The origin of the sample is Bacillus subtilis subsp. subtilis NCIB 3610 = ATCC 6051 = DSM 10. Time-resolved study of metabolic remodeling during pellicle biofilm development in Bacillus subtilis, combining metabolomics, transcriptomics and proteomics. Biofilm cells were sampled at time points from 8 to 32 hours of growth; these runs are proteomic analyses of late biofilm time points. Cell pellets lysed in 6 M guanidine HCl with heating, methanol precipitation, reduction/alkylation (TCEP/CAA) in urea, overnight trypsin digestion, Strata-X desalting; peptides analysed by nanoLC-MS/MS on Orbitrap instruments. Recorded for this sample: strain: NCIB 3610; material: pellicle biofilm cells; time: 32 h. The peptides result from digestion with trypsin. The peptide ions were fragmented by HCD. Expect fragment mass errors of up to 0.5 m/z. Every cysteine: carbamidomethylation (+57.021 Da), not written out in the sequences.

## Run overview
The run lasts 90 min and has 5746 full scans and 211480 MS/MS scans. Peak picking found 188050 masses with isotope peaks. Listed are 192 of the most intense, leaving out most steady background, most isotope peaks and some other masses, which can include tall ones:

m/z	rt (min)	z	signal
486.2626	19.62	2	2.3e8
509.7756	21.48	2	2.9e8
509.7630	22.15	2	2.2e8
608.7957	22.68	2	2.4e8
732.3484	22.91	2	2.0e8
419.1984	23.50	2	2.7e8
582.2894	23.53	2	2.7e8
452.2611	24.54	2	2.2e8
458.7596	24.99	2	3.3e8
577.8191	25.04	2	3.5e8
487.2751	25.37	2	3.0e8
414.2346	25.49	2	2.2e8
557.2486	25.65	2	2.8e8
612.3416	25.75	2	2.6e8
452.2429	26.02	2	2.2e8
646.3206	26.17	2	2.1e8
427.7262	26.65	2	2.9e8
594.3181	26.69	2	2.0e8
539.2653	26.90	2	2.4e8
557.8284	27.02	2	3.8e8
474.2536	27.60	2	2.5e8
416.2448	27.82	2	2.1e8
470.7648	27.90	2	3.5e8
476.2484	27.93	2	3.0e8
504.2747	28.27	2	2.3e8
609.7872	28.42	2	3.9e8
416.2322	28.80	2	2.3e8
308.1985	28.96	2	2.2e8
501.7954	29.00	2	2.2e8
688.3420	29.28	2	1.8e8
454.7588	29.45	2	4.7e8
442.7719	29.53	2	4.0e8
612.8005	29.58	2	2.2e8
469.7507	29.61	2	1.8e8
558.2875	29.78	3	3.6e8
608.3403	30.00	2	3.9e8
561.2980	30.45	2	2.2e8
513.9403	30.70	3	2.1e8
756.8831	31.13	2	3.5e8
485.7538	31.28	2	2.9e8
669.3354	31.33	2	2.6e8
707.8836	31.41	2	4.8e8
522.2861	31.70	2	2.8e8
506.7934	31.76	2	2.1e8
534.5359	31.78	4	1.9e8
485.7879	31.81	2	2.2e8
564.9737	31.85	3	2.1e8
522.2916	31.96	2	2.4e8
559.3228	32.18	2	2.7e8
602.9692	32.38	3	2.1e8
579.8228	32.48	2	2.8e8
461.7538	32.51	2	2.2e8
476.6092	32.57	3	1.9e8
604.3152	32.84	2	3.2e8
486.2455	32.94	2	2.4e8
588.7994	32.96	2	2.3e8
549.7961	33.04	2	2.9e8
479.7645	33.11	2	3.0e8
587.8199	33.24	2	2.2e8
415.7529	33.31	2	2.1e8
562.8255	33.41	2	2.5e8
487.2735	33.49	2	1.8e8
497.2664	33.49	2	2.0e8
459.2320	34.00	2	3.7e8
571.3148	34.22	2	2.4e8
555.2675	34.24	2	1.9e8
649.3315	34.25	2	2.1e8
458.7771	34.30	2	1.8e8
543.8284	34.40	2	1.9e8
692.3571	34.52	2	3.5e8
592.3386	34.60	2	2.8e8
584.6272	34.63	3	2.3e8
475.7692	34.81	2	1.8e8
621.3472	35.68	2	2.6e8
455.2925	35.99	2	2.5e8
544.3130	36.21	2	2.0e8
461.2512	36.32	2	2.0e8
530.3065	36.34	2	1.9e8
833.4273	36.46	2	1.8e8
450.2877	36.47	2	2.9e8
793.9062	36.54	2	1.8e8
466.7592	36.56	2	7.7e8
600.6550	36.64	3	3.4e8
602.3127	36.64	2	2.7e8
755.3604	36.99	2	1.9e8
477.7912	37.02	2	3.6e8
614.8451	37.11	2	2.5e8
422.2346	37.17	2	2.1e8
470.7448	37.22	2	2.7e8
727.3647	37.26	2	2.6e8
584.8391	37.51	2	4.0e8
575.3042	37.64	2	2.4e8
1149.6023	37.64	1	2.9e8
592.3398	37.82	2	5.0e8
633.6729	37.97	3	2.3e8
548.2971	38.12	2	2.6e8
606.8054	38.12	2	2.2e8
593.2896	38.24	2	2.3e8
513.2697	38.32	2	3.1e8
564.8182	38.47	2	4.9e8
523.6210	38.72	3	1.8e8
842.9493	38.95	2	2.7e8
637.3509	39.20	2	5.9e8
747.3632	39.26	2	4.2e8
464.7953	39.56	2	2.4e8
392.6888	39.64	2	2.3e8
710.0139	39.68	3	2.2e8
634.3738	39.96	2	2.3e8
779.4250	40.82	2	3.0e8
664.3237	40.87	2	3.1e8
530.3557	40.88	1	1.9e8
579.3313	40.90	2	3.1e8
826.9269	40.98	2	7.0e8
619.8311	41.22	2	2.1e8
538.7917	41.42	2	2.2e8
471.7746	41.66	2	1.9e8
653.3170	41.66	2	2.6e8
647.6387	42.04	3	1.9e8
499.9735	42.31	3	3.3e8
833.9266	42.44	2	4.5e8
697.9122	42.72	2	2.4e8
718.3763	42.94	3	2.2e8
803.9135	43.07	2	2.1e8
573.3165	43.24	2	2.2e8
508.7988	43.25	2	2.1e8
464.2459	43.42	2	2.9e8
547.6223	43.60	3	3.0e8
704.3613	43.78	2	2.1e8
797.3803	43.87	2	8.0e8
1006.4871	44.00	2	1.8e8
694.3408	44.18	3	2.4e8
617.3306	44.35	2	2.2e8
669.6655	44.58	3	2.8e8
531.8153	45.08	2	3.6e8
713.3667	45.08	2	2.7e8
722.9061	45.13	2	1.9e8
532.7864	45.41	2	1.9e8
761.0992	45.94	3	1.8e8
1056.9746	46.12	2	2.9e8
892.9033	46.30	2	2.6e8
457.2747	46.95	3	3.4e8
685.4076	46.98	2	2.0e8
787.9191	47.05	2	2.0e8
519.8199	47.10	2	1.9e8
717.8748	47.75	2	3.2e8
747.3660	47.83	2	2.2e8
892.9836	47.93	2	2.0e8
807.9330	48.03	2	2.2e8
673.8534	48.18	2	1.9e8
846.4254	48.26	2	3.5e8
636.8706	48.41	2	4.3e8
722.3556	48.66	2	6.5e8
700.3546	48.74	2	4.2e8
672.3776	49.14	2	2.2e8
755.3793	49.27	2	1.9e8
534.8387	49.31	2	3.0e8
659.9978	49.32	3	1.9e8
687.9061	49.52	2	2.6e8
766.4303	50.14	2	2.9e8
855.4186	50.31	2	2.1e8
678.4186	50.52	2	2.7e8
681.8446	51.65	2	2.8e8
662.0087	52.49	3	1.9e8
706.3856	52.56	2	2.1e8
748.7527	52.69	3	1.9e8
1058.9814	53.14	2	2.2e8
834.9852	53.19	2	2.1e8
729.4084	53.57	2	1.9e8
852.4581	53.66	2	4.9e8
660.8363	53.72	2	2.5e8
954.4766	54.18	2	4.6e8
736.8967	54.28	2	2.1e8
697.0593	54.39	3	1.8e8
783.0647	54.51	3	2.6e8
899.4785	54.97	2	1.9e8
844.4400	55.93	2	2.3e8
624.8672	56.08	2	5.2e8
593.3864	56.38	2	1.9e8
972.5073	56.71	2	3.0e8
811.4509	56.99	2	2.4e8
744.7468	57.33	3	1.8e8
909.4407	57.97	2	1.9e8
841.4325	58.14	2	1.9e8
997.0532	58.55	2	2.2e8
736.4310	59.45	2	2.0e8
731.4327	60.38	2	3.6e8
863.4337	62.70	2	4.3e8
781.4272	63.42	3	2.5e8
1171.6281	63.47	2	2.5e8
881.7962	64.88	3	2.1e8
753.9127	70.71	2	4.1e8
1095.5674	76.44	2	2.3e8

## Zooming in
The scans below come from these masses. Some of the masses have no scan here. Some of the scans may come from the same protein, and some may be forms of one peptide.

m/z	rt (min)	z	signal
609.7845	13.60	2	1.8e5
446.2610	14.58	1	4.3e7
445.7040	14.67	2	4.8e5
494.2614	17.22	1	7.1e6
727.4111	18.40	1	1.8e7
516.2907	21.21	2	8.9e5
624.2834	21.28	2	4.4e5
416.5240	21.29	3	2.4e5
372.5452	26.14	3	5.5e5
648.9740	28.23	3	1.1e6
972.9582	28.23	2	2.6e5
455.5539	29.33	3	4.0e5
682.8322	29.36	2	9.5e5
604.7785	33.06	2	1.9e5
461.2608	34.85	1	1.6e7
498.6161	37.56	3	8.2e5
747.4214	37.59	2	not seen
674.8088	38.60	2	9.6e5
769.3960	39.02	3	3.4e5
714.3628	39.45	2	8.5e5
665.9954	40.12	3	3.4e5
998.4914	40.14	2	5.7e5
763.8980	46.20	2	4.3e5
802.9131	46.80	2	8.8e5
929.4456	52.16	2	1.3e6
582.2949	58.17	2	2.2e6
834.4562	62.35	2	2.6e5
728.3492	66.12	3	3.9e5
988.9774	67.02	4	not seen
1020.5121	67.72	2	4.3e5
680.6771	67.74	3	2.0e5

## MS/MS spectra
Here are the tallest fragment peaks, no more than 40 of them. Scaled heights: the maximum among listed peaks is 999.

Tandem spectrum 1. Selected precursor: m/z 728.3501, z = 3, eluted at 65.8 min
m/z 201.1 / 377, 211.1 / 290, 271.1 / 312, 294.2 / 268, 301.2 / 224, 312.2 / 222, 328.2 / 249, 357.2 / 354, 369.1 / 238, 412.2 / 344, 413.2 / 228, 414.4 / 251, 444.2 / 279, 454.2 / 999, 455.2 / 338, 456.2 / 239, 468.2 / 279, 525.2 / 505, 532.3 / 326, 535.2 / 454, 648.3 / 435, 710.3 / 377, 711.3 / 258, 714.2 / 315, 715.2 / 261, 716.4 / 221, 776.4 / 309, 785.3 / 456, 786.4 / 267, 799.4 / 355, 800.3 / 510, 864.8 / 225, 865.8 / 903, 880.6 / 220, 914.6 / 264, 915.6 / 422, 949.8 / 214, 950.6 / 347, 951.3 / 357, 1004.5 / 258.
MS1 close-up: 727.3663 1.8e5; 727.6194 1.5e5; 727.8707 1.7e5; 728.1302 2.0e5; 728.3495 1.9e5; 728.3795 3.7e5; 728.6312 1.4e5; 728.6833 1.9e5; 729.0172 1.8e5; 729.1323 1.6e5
Ranked matches: no peptide assigned

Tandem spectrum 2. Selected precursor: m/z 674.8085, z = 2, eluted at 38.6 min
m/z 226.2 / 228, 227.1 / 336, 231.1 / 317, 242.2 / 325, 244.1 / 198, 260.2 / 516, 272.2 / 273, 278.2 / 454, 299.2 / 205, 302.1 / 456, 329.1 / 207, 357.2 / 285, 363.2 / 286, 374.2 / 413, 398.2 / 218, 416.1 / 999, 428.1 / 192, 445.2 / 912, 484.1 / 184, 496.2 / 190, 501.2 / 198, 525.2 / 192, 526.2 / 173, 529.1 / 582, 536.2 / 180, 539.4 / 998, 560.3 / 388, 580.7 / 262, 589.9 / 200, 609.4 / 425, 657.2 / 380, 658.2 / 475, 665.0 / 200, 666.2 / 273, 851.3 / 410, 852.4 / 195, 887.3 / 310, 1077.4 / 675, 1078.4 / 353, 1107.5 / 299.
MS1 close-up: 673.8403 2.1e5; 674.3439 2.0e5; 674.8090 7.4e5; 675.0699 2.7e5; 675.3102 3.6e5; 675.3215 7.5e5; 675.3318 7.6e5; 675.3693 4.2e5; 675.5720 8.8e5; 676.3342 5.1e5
Ranked matches:
* GLTPEWEEEMK, probability 99%
Interpreted peaks: 539.4 y8^2+; 1077.4 y8; 260.2 y2-18; 278.2 y2; 851.3 y6; 1078.4 y8 isotope; 272.2 b3; 580.7 y9-18^2+; 589.9 y9^2+; 244.1 a3; 852.4 y6 isotope; 536.2 y4

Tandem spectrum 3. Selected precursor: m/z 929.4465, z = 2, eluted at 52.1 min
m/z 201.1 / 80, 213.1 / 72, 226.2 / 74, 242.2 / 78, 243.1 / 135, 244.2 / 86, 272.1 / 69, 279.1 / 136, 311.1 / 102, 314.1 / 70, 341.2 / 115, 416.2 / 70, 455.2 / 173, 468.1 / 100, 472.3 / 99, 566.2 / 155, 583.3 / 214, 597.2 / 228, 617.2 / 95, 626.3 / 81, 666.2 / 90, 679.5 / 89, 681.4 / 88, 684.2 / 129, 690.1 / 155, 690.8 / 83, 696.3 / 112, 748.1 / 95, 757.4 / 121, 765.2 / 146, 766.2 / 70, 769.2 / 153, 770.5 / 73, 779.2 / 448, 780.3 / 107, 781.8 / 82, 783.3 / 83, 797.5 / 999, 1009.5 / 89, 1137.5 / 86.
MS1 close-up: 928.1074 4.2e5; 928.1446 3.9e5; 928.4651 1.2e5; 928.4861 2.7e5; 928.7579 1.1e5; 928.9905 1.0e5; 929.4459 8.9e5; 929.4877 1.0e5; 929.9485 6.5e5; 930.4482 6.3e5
Ranked matches:
* HGCLESLPDQNQLSLF, probability 99%
Interpreted peaks: 797.5 b7; 779.2 b7-18; 597.2 b5; 769.2 a7; 279.1 y2; 684.2 b6; 780.3 b7-18 isotope; 468.1 b4; 666.2 b6-18; 1009.5 b9; 1137.5 b10; 626.3 b11^2+

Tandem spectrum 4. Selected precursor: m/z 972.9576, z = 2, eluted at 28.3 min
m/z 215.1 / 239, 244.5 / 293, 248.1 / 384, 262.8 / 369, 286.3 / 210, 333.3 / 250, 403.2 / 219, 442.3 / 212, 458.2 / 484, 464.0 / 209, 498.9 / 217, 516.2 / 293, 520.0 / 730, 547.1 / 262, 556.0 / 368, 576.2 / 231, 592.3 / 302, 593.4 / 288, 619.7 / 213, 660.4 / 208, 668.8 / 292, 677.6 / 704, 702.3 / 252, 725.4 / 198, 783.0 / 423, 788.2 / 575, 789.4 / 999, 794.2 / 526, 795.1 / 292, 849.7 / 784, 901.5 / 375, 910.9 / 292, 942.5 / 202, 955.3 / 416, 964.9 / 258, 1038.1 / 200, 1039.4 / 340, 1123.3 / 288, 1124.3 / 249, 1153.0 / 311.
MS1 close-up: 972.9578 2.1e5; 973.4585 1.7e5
Ranked matches:
* RWDQSDLHISDQTDTK, probability 99%
Interpreted peaks: 849.7 b14^2+; 520.0 b8^2+; 677.6 b11^2+; 788.2 b6; 794.2 y7; 458.2 b3; 248.1 y2; 901.5 b7; 592.3 y5; 795.1 y7 isotope; 576.2 b9^2+; 464.0 y4

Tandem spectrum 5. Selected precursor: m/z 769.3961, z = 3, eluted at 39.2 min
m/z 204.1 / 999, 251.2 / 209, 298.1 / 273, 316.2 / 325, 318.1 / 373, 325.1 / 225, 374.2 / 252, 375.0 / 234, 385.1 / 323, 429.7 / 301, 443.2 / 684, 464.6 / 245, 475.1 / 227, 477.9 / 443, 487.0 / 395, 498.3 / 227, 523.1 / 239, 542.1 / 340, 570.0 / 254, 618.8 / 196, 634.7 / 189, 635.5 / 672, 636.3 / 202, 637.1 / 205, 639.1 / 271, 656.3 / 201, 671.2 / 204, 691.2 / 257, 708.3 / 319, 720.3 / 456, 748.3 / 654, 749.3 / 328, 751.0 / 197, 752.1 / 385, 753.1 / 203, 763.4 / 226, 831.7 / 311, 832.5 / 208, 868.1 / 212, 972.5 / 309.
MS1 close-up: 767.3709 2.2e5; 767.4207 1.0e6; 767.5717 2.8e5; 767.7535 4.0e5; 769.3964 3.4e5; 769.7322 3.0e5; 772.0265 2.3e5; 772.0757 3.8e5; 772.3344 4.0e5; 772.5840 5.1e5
Ranked matches:
* RVELHLHSPMSQMDAVTGIGK, probability 99%
Interpreted peaks: 204.1 y2; 443.2 b7^2+; 748.3 b6; 487.0 b8^2+; 318.1 b5^2+; 749.3 b6 isotope; 385.1 b3; 708.3 b12^2+; 831.7 b14^2+; 972.5 b8; 374.2 y4; 475.1 y5; 498.3 b4; 763.4 prec-18^3+

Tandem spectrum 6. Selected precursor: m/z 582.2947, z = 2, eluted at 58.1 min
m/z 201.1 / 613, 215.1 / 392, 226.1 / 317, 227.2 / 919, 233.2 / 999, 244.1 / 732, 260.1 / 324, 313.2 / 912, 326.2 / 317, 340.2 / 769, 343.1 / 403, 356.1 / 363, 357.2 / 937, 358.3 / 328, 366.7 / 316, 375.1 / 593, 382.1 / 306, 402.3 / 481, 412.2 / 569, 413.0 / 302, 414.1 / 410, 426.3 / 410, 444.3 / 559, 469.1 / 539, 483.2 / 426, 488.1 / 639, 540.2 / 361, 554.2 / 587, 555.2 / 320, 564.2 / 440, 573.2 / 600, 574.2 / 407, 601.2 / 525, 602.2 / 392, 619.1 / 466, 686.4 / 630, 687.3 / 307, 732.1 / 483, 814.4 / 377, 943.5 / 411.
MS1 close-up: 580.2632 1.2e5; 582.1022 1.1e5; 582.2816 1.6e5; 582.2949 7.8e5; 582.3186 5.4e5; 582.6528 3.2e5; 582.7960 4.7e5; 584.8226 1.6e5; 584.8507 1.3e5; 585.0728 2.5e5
Ranked matches: none found

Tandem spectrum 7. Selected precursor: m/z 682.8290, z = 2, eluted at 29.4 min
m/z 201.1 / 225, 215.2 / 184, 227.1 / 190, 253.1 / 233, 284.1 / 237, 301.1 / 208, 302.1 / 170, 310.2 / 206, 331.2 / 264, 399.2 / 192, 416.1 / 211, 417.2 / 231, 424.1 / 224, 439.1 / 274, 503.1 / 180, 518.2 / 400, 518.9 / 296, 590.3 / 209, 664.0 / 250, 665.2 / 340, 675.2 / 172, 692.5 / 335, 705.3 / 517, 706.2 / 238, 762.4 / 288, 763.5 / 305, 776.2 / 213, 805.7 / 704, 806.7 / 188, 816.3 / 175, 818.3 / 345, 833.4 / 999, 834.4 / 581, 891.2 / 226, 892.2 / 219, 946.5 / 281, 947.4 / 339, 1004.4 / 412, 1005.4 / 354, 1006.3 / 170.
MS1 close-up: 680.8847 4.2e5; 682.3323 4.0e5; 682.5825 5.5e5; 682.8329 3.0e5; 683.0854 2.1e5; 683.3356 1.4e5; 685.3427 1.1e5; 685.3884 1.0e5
Ranked matches:
* TLDSIMDEERR, probability 90%
Interpreted peaks: 518.2 y8^2+; 331.2 y2; 417.2 b4; 776.2 b7; 399.2 b4-18; 215.2 b2

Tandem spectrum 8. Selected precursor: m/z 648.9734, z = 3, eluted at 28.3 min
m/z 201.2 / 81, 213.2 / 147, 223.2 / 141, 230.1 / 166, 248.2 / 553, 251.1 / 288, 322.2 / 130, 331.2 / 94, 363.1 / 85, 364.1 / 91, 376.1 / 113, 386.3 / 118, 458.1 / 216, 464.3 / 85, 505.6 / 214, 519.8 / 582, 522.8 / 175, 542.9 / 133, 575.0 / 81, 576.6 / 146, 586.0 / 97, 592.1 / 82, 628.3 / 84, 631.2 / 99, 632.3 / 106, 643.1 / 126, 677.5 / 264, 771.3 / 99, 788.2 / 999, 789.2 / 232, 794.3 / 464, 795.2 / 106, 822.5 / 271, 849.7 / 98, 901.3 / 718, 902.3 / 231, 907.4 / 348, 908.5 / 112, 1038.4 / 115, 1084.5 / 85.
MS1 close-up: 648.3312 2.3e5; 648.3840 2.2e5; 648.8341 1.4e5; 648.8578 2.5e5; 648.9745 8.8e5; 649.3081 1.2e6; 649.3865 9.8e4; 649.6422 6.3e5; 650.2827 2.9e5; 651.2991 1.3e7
The same neutral mass as scan 4, in a different charge state and at about the same time. Shared peaks include scan 4's b8^2+, b9^2+, b11^2+, b14^2+, y2, y4, y5 and y7.
Ranked matches:
* RWDQSDLHISDQTDTK, probability 99%
Interpreted peaks: 788.2 b6; 901.3 b7; 519.8 b8^2+; 248.2 y2; 794.3 y7; 907.4 y8; 677.5 b11^2+; 789.2 b6 isotope; 902.3 b7 isotope; 458.1 b3; 522.8 y9^2+; 230.1 y2-18; 576.6 b9^2+; 643.1 prec-18^3+; 1038.4 b8; 908.5 y8 isotope; 795.2 y7 isotope; 771.3 b6-17; 849.7 b14^2+; 464.3 y4; 363.1 y3; 592.1 y5

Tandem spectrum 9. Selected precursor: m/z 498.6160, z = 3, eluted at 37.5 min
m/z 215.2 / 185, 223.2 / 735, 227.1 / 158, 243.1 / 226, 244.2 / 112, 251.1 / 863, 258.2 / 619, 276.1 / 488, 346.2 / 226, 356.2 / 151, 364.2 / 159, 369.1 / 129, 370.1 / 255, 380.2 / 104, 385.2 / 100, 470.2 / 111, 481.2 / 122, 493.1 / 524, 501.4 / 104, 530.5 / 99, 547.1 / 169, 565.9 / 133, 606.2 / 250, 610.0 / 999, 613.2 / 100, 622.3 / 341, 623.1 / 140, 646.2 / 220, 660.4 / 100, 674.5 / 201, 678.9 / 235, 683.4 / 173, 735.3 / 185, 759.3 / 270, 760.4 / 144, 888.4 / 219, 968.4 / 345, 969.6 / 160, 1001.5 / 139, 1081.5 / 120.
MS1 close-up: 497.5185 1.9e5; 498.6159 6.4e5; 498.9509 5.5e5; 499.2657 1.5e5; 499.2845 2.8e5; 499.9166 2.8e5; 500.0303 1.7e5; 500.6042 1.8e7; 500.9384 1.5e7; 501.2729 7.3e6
Ranked matches:
* HLLELELVRDEK, probability 99%
Interpreted peaks: 610.0 b10^2+; 251.1 b2; 223.2 a2; 276.1 y2; 622.3 y10^2+; 759.3 y6; 606.2 b5; 678.9 y11^2+; 346.2 b3-18; 646.2 y5; 888.4 y7; 674.5 b11^2+; 735.3 b6; 547.1 y4; 364.2 b3; 760.4 y6 isotope; 1001.5 y8; 565.9 y9^2+; 501.4 y8^2+; 380.2 y6^2+

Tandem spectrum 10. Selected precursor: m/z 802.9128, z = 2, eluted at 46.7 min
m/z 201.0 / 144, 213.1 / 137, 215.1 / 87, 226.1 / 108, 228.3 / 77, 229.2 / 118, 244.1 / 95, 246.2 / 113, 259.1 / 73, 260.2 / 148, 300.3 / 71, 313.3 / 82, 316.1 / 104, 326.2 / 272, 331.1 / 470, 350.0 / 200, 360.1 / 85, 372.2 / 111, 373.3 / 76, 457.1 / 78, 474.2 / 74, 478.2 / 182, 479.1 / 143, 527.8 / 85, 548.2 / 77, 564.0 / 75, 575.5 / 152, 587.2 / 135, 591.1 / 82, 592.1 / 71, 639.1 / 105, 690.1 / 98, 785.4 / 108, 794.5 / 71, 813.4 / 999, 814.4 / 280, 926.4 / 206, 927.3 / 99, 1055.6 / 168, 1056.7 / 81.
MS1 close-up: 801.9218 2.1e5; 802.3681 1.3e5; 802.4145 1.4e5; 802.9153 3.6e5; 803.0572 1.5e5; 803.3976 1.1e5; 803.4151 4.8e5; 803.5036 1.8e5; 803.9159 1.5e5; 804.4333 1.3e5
Ranked matches:
* SIYGEELPEIVEAR, probability 99%
Interpreted peaks: 813.4 y7; 814.4 y7 isotope; 926.4 y8; 1055.6 y9; 201.0 b2; 587.2 y5; 246.2 y2; 927.3 y8 isotope; 1056.7 y9 isotope; 457.1 y4-17; 474.2 y4

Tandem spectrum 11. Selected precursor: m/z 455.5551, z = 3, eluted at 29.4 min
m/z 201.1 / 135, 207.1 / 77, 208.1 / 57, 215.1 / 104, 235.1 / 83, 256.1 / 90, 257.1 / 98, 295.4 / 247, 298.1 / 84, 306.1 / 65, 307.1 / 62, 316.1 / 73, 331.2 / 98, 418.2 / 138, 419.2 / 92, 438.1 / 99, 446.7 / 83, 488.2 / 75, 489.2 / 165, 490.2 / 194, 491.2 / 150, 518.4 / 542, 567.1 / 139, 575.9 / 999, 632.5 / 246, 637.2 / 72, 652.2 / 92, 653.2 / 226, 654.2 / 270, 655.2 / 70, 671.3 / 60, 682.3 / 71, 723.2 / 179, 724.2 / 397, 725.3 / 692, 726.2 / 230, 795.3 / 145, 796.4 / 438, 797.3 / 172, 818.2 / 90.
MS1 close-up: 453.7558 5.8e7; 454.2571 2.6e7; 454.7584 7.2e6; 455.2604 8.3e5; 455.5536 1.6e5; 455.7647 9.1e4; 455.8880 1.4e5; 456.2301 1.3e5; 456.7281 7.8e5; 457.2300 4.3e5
The same neutral mass as scan 7, in a different charge state and at about the same time. Shared peaks include scan 7's b2, y2 and y8^2+.
Ranked matches:
* TLDSIMDEERR, probability 99%
Interpreted peaks: 575.9 y9^2+; 518.4 y8^2+; 295.4 y4^2+; 632.5 y10^2+; 418.2 y6^2+; 215.1 b2; 331.2 y2

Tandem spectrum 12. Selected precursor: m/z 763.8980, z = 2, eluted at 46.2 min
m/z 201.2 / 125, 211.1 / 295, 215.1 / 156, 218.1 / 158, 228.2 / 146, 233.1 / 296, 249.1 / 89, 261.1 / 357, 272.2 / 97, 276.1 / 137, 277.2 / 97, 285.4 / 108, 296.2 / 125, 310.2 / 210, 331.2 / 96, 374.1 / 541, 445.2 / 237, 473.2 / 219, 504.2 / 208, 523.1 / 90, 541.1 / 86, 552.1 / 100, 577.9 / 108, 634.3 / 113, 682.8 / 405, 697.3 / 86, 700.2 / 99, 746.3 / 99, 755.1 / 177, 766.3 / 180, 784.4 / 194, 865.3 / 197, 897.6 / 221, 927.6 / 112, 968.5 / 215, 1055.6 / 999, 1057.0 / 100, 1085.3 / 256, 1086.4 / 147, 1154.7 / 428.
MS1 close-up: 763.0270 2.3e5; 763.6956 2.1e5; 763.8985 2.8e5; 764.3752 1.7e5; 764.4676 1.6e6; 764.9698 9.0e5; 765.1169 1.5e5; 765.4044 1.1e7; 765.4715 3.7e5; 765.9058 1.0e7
Ranked matches:
* ITVQGYVFDVETR, probability 90%
Interpreted peaks: 1085.3 y9; 504.2 y4; 865.3 y7; 766.3 y6; 755.1 prec-18^2+; 215.1 b2; 1086.4 y9 isotope; 276.1 y2; 296.2 b3-18

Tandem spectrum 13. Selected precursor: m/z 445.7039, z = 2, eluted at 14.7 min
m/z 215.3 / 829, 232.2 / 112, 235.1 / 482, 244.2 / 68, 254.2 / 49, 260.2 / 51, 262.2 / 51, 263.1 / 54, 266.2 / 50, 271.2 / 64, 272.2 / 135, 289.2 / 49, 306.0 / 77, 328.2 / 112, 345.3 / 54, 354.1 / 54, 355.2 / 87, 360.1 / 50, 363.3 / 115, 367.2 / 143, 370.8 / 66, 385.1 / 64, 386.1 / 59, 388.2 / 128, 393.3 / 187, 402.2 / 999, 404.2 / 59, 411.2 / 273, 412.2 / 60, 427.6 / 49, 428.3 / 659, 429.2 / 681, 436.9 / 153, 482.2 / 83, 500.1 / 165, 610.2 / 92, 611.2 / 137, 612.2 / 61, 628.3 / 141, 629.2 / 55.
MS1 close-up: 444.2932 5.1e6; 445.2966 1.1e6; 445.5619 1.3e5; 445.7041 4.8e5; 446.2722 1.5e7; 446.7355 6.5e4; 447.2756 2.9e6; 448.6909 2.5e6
Ranked matches:
* DFQHTDK, probability 99%
Interpreted peaks: 235.1 a2; 500.1 y4; 436.9 prec-18^2+; 628.3 y5; 611.2 b5-18 or y5-17; 388.2 y6^2+; 363.3 y3 or a3; 610.2 y5-18; 482.2 y4-18; 263.1 b2; 262.2 y2

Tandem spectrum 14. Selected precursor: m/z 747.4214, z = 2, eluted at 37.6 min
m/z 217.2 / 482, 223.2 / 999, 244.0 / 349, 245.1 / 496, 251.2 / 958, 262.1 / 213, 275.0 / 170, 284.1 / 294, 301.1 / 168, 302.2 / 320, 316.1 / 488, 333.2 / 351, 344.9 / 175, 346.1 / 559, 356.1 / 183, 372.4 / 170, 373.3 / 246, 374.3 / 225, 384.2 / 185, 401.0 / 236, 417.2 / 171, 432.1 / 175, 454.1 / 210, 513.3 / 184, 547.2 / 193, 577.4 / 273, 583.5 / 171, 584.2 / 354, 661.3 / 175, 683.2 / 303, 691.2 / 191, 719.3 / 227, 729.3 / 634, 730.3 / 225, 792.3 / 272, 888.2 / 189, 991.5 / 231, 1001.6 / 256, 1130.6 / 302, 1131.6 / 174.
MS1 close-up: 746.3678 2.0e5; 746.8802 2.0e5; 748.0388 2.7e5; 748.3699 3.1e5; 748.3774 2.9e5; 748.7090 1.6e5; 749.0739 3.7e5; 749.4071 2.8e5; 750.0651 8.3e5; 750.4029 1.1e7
Same neutral mass as scan 9, in a different charge state and at about the same time. Recurring here: scan 9's b2, y4, y7 and y8.
Ranked matches:
* HLLELELVRDEK, probability 90%
Interpreted peaks: 223.2 a2; 251.2 b2; 346.1 b3-18; 1130.6 y9; 1001.6 y8; 373.3 y3-18; 547.2 y4; 888.2 y7; 1131.6 y9 isotope

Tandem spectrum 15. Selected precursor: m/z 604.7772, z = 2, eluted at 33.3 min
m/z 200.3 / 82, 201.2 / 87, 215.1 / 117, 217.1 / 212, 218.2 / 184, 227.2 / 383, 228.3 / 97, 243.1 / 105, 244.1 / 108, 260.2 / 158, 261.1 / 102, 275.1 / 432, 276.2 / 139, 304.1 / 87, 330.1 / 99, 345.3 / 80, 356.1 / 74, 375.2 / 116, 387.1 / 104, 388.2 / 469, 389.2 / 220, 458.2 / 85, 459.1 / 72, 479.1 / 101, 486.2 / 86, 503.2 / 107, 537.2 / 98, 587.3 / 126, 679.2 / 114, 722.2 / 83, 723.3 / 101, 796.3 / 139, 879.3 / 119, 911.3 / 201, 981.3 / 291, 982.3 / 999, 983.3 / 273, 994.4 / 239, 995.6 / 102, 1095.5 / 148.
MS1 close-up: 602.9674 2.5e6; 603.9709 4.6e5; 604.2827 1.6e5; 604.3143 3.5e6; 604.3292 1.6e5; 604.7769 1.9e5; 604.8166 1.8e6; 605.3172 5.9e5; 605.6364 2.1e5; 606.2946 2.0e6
Ranked matches:
* TLDSIMDEER, probability 90%
Interpreted peaks: 994.4 y8; 879.3 y7; 215.1 b2; 679.2 y5; 995.6 y8 isotope; 330.1 b3; 304.1 y2

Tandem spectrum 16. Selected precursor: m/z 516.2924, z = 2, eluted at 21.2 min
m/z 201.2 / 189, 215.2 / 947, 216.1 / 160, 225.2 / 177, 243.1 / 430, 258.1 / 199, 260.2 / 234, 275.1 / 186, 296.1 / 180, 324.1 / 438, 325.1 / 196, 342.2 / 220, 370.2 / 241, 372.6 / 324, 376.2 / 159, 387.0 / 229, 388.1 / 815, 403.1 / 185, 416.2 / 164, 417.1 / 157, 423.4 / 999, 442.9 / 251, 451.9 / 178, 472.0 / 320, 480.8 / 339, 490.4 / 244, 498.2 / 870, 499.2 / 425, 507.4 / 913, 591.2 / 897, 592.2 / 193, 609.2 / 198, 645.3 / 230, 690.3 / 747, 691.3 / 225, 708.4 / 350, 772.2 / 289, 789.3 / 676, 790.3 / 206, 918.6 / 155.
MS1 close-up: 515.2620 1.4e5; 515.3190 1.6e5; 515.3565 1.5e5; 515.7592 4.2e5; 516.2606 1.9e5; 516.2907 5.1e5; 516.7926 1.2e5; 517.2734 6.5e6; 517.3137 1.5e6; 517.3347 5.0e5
Ranked matches:
* EIVVTNTQK, probability 99%
Interpreted peaks: 215.2 a2; 507.4 prec-18^2+; 591.2 y5; 690.3 y6; 789.3 y7; 324.1 b3-18; 243.1 b2; 691.3 y6 isotope; 342.2 b3; 790.3 y7 isotope; 258.1 y2-17; 592.2 y5 isotope; 275.1 y2; 296.1 y5^2+; 451.9 y8^2+; 225.2 b2-18; 376.2 y3

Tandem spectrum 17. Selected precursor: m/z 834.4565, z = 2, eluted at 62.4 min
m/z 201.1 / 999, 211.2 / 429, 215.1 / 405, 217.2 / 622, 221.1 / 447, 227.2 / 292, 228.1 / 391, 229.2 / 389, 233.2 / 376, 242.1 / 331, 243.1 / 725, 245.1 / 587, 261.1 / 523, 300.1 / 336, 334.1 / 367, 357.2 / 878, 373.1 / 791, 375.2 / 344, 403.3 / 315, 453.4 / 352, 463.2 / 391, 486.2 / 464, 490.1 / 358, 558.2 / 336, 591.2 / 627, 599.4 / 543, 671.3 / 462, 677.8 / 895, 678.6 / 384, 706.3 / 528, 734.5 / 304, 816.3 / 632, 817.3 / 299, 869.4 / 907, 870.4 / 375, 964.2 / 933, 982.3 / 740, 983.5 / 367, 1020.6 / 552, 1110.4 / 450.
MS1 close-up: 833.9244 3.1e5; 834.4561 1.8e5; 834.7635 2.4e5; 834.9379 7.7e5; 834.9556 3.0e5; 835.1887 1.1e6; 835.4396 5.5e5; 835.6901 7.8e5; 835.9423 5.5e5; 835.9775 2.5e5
Ranked matches:
* SLLPFQIYDTLTTR, probability 99%
Interpreted peaks: 201.1 b2; 869.4 y7; 677.8 y11^2+; 982.3 y8; 591.2 y5; 706.3 y6; 1110.4 y9; 870.4 y7 isotope; 490.1 y4; 558.2 b5; 734.5 y12^2+

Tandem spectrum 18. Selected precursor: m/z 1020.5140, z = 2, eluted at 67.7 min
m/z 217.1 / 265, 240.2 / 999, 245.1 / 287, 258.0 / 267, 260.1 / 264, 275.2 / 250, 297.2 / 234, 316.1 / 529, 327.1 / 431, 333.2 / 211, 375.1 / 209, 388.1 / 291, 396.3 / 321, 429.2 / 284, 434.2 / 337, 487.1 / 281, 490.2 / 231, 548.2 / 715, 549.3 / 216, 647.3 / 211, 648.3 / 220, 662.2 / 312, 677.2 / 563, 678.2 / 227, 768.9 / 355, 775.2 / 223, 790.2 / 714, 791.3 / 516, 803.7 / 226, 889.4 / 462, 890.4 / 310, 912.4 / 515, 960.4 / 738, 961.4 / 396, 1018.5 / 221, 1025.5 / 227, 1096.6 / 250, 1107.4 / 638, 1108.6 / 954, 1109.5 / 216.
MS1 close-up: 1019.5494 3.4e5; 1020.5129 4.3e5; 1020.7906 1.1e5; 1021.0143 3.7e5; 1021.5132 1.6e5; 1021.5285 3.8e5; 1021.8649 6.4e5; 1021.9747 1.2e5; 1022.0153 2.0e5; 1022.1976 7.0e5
Ranked matches:
* GTVCSPFALFAVLENTGEK, probability 99%
Interpreted peaks: 960.4 y9; 548.2 y5; 790.2 y7; 1107.4 y10; 677.2 y6; 889.4 y8; 961.4 y9 isotope; 434.2 y4; 890.4 y8 isotope; 487.1 b5-18; 258.0 b3; 678.2 y6 isotope; 549.3 y5 isotope; 333.2 y3

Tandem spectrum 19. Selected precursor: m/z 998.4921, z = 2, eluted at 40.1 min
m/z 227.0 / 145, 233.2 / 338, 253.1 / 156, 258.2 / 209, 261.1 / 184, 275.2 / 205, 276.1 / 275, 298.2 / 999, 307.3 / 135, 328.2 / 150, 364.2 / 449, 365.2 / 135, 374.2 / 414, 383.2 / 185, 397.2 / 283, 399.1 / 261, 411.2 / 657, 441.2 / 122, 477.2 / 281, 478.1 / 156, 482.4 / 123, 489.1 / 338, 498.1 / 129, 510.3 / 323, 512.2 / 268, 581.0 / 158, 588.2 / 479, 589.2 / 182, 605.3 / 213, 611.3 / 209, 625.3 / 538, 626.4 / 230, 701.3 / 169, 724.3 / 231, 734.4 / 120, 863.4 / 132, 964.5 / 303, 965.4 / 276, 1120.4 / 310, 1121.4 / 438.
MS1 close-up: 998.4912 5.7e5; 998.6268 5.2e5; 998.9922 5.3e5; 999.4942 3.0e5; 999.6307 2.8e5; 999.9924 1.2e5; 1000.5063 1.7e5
Ranked matches:
* IFQGTESLGVTEEQIGCK, probability 99%
Interpreted peaks: 364.2 y3; 233.2 a2; 1120.4 y10; 964.5 y8; 477.2 y4; 605.3 y5; 261.1 b2; 307.3 y2; 365.2 y3 isotope; 863.4 y7; 734.4 y6

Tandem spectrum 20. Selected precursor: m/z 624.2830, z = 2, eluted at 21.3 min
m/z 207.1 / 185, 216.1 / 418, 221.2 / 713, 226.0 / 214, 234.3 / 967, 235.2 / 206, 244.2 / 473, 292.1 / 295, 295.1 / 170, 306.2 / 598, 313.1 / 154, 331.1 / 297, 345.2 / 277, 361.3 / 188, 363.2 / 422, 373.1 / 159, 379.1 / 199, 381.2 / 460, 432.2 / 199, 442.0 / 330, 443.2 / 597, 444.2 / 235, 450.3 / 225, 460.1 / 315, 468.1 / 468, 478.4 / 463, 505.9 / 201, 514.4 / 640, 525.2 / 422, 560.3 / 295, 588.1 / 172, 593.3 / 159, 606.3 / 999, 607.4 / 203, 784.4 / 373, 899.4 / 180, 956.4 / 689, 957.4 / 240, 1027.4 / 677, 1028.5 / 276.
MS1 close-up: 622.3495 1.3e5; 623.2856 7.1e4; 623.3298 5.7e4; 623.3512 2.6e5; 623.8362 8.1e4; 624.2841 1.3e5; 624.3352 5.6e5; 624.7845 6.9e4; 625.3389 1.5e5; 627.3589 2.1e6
Ranked matches:
* GYAGDNNLHMR, probability 99%
Interpreted peaks: 221.2 b2; 956.4 y8; 1027.4 y9; 514.4 y9^2+; 306.2 y2; 443.2 y3; 784.4 y6; 331.1 b4-18; 292.1 b3; 560.3 b6-18; 1028.5 y9 isotope; 957.4 y8 isotope; 444.2 y3 isotope; 450.3 y7^2+; 899.4 y7

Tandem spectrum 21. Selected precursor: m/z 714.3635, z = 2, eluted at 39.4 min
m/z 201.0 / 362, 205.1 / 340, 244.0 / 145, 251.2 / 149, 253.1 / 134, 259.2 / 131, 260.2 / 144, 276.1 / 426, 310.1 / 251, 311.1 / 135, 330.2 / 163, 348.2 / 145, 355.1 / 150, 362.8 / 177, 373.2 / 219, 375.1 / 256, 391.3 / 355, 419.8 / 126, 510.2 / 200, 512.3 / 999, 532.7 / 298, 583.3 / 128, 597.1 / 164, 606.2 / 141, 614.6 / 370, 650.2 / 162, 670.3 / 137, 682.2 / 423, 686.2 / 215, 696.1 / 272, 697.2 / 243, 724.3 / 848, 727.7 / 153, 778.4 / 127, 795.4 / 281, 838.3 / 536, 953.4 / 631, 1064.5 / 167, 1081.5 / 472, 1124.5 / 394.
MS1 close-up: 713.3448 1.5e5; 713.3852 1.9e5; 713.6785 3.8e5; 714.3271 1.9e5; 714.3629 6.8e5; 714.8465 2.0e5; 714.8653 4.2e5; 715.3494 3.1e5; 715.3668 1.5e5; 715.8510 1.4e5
Ranked matches:
* GFVSNQIGDSLYK, probability 99%
Interpreted peaks: 276.1 a3; 682.2 y6; 1124.5 y10; 391.3 b4; 205.1 b2; 795.4 y7; 310.1 y2; 373.2 b4-18; 510.2 y4; 778.4 y7-17

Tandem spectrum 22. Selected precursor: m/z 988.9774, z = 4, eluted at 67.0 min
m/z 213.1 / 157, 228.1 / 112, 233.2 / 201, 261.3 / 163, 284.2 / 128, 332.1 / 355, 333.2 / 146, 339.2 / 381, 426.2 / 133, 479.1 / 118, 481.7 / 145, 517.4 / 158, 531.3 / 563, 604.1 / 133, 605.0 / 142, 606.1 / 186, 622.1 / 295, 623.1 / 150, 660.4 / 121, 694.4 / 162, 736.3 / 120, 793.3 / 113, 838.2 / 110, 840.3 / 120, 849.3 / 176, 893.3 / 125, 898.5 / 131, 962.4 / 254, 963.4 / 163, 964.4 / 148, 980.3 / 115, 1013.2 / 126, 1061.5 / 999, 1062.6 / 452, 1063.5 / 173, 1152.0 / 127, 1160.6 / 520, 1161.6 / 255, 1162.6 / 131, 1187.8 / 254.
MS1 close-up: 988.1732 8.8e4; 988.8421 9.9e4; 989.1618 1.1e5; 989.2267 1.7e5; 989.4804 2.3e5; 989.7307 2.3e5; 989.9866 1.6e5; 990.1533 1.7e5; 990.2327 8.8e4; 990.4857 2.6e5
Ranked matches:
* TTGQHPGGIIVVPDYMDIYDFSPIQFPADATGSEWK, probability 90%
Interpreted peaks: 1061.5 y10 or b11; 531.3 b11^2+ or y10^2+; 1160.6 b12 or b21^2+; 622.1 b6; 962.4 b10; 606.1 y5; 849.3 b9; 963.4 b10 isotope; 623.1 b6 isotope; 481.7 b10^2+; 893.3 y8; 736.3 b8

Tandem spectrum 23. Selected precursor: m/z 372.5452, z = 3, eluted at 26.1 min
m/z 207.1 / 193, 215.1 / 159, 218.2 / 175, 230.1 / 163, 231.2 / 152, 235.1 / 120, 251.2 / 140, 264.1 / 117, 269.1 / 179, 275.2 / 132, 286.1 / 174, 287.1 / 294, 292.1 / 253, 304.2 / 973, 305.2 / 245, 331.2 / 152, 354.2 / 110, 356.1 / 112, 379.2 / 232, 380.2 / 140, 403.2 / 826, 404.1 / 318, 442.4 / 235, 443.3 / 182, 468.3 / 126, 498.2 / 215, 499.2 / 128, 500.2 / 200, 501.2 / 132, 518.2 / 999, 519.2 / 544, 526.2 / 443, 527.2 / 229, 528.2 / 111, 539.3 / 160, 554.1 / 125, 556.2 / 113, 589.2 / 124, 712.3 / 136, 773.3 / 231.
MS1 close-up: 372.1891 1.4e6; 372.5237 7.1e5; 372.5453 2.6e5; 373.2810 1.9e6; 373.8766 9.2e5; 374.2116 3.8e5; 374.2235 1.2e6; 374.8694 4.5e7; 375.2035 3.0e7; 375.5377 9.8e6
Ranked matches:
* LTQSFAHIAK, probability 85%
* something unlisted, probability 15%
Interpreted peaks: 773.3 y7; 218.2 y2; 539.3 y5; 215.1 b2; 331.2 y3; 468.3 y4

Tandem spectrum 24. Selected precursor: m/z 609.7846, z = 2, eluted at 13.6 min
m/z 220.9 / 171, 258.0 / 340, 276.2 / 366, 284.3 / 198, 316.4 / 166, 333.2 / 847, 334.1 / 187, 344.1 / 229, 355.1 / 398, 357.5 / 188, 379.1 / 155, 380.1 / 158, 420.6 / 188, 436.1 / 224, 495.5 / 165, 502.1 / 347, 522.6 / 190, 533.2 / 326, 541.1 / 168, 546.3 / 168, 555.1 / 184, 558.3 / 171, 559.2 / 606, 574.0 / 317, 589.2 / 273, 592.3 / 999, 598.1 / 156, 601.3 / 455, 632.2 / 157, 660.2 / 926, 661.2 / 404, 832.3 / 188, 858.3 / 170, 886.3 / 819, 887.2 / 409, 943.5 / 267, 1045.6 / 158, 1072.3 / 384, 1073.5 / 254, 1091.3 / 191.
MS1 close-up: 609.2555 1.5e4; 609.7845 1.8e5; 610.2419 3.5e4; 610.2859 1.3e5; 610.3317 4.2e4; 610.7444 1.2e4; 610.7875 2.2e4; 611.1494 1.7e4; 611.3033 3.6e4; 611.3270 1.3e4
Ranked matches:
* TREDSAPEGEK, probability 99%
Interpreted peaks: 660.2 b6; 333.2 y3; 886.3 b8; 559.2 y5; 887.2 b8 isotope; 661.2 b6 isotope; 1072.3 b10; 276.2 y2; 502.1 b4; 258.0 b2; 589.2 b5; 1073.5 b10 isotope; 832.3 y8; 858.3 a8; 541.1 y5-18; 632.2 a6; 379.1 b7^2+

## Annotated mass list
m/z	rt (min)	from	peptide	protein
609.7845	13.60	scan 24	TREDSAPEGEK	polC
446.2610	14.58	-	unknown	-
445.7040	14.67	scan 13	DFQHTDK	tapA
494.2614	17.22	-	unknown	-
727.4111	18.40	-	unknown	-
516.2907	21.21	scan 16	EIVVTNTQK	polC
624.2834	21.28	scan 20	GYAGDNNLHMR	polC
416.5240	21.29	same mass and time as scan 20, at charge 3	GYAGDNNLHMR	polC
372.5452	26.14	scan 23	LTQSFAHIAK	polC
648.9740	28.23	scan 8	RWDQSDLHISDQTDTK	tapA
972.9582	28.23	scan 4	RWDQSDLHISDQTDTK	tapA
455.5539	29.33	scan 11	TLDSIMDEERR	polC
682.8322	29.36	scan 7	TLDSIMDEERR	polC
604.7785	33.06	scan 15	TLDSIMDEER	polC
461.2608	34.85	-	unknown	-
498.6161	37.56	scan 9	HLLELELVRDEK	polC
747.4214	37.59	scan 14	HLLELELVRDEK	polC
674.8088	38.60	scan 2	GLTPEWEEEMK	polC
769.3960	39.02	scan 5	RVELHLHSPMSQMDAVTGIGK	polC
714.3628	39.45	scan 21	GFVSNQIGDSLYK	tapA
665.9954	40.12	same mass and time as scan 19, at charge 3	IFQGTESLGVTEEQIGCK	polC
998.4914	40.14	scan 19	IFQGTESLGVTEEQIGCK	polC
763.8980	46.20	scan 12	ITVQGYVFDVETR	polC
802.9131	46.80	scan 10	SIYGEELPEIVEAR	polC
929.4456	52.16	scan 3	HGCLESLPDQNQLSLF	polC
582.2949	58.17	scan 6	unknown	-
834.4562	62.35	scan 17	SLLPFQIYDTLTTR	polC
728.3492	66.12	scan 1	unknown	-
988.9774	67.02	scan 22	TTGQHPGGIIVVPDYMDIYDFSPIQFPADATGSEWK	polC
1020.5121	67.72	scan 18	GTVCSPFALFAVLENTGEK	tapA
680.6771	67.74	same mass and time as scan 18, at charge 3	GTVCSPFALFAVLENTGEK	tapA

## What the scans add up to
- Scans 2, 3, 5, 7, 9, 10, 11, 12, 14, 15, 16, 17, 19, 20, 22, 23 and 24: 15 peptides of DNA polymerase III PolC-type (polC, P13267). These scans cover residues 54-77, 227-250, 323-354, 700-711, 791-799, 836-849, 1012-1022, 1039-1074, 1125-1142, 1235-1245 and 1422-1437 of its 1437 residues.
- Scans 4, 8, 13, 18 and 21: 4 peptides of TasA anchoring/assembly protein (tapA, P40949). These scans cover residues 60-66, 73-107 and 136-148 of its 253 residues.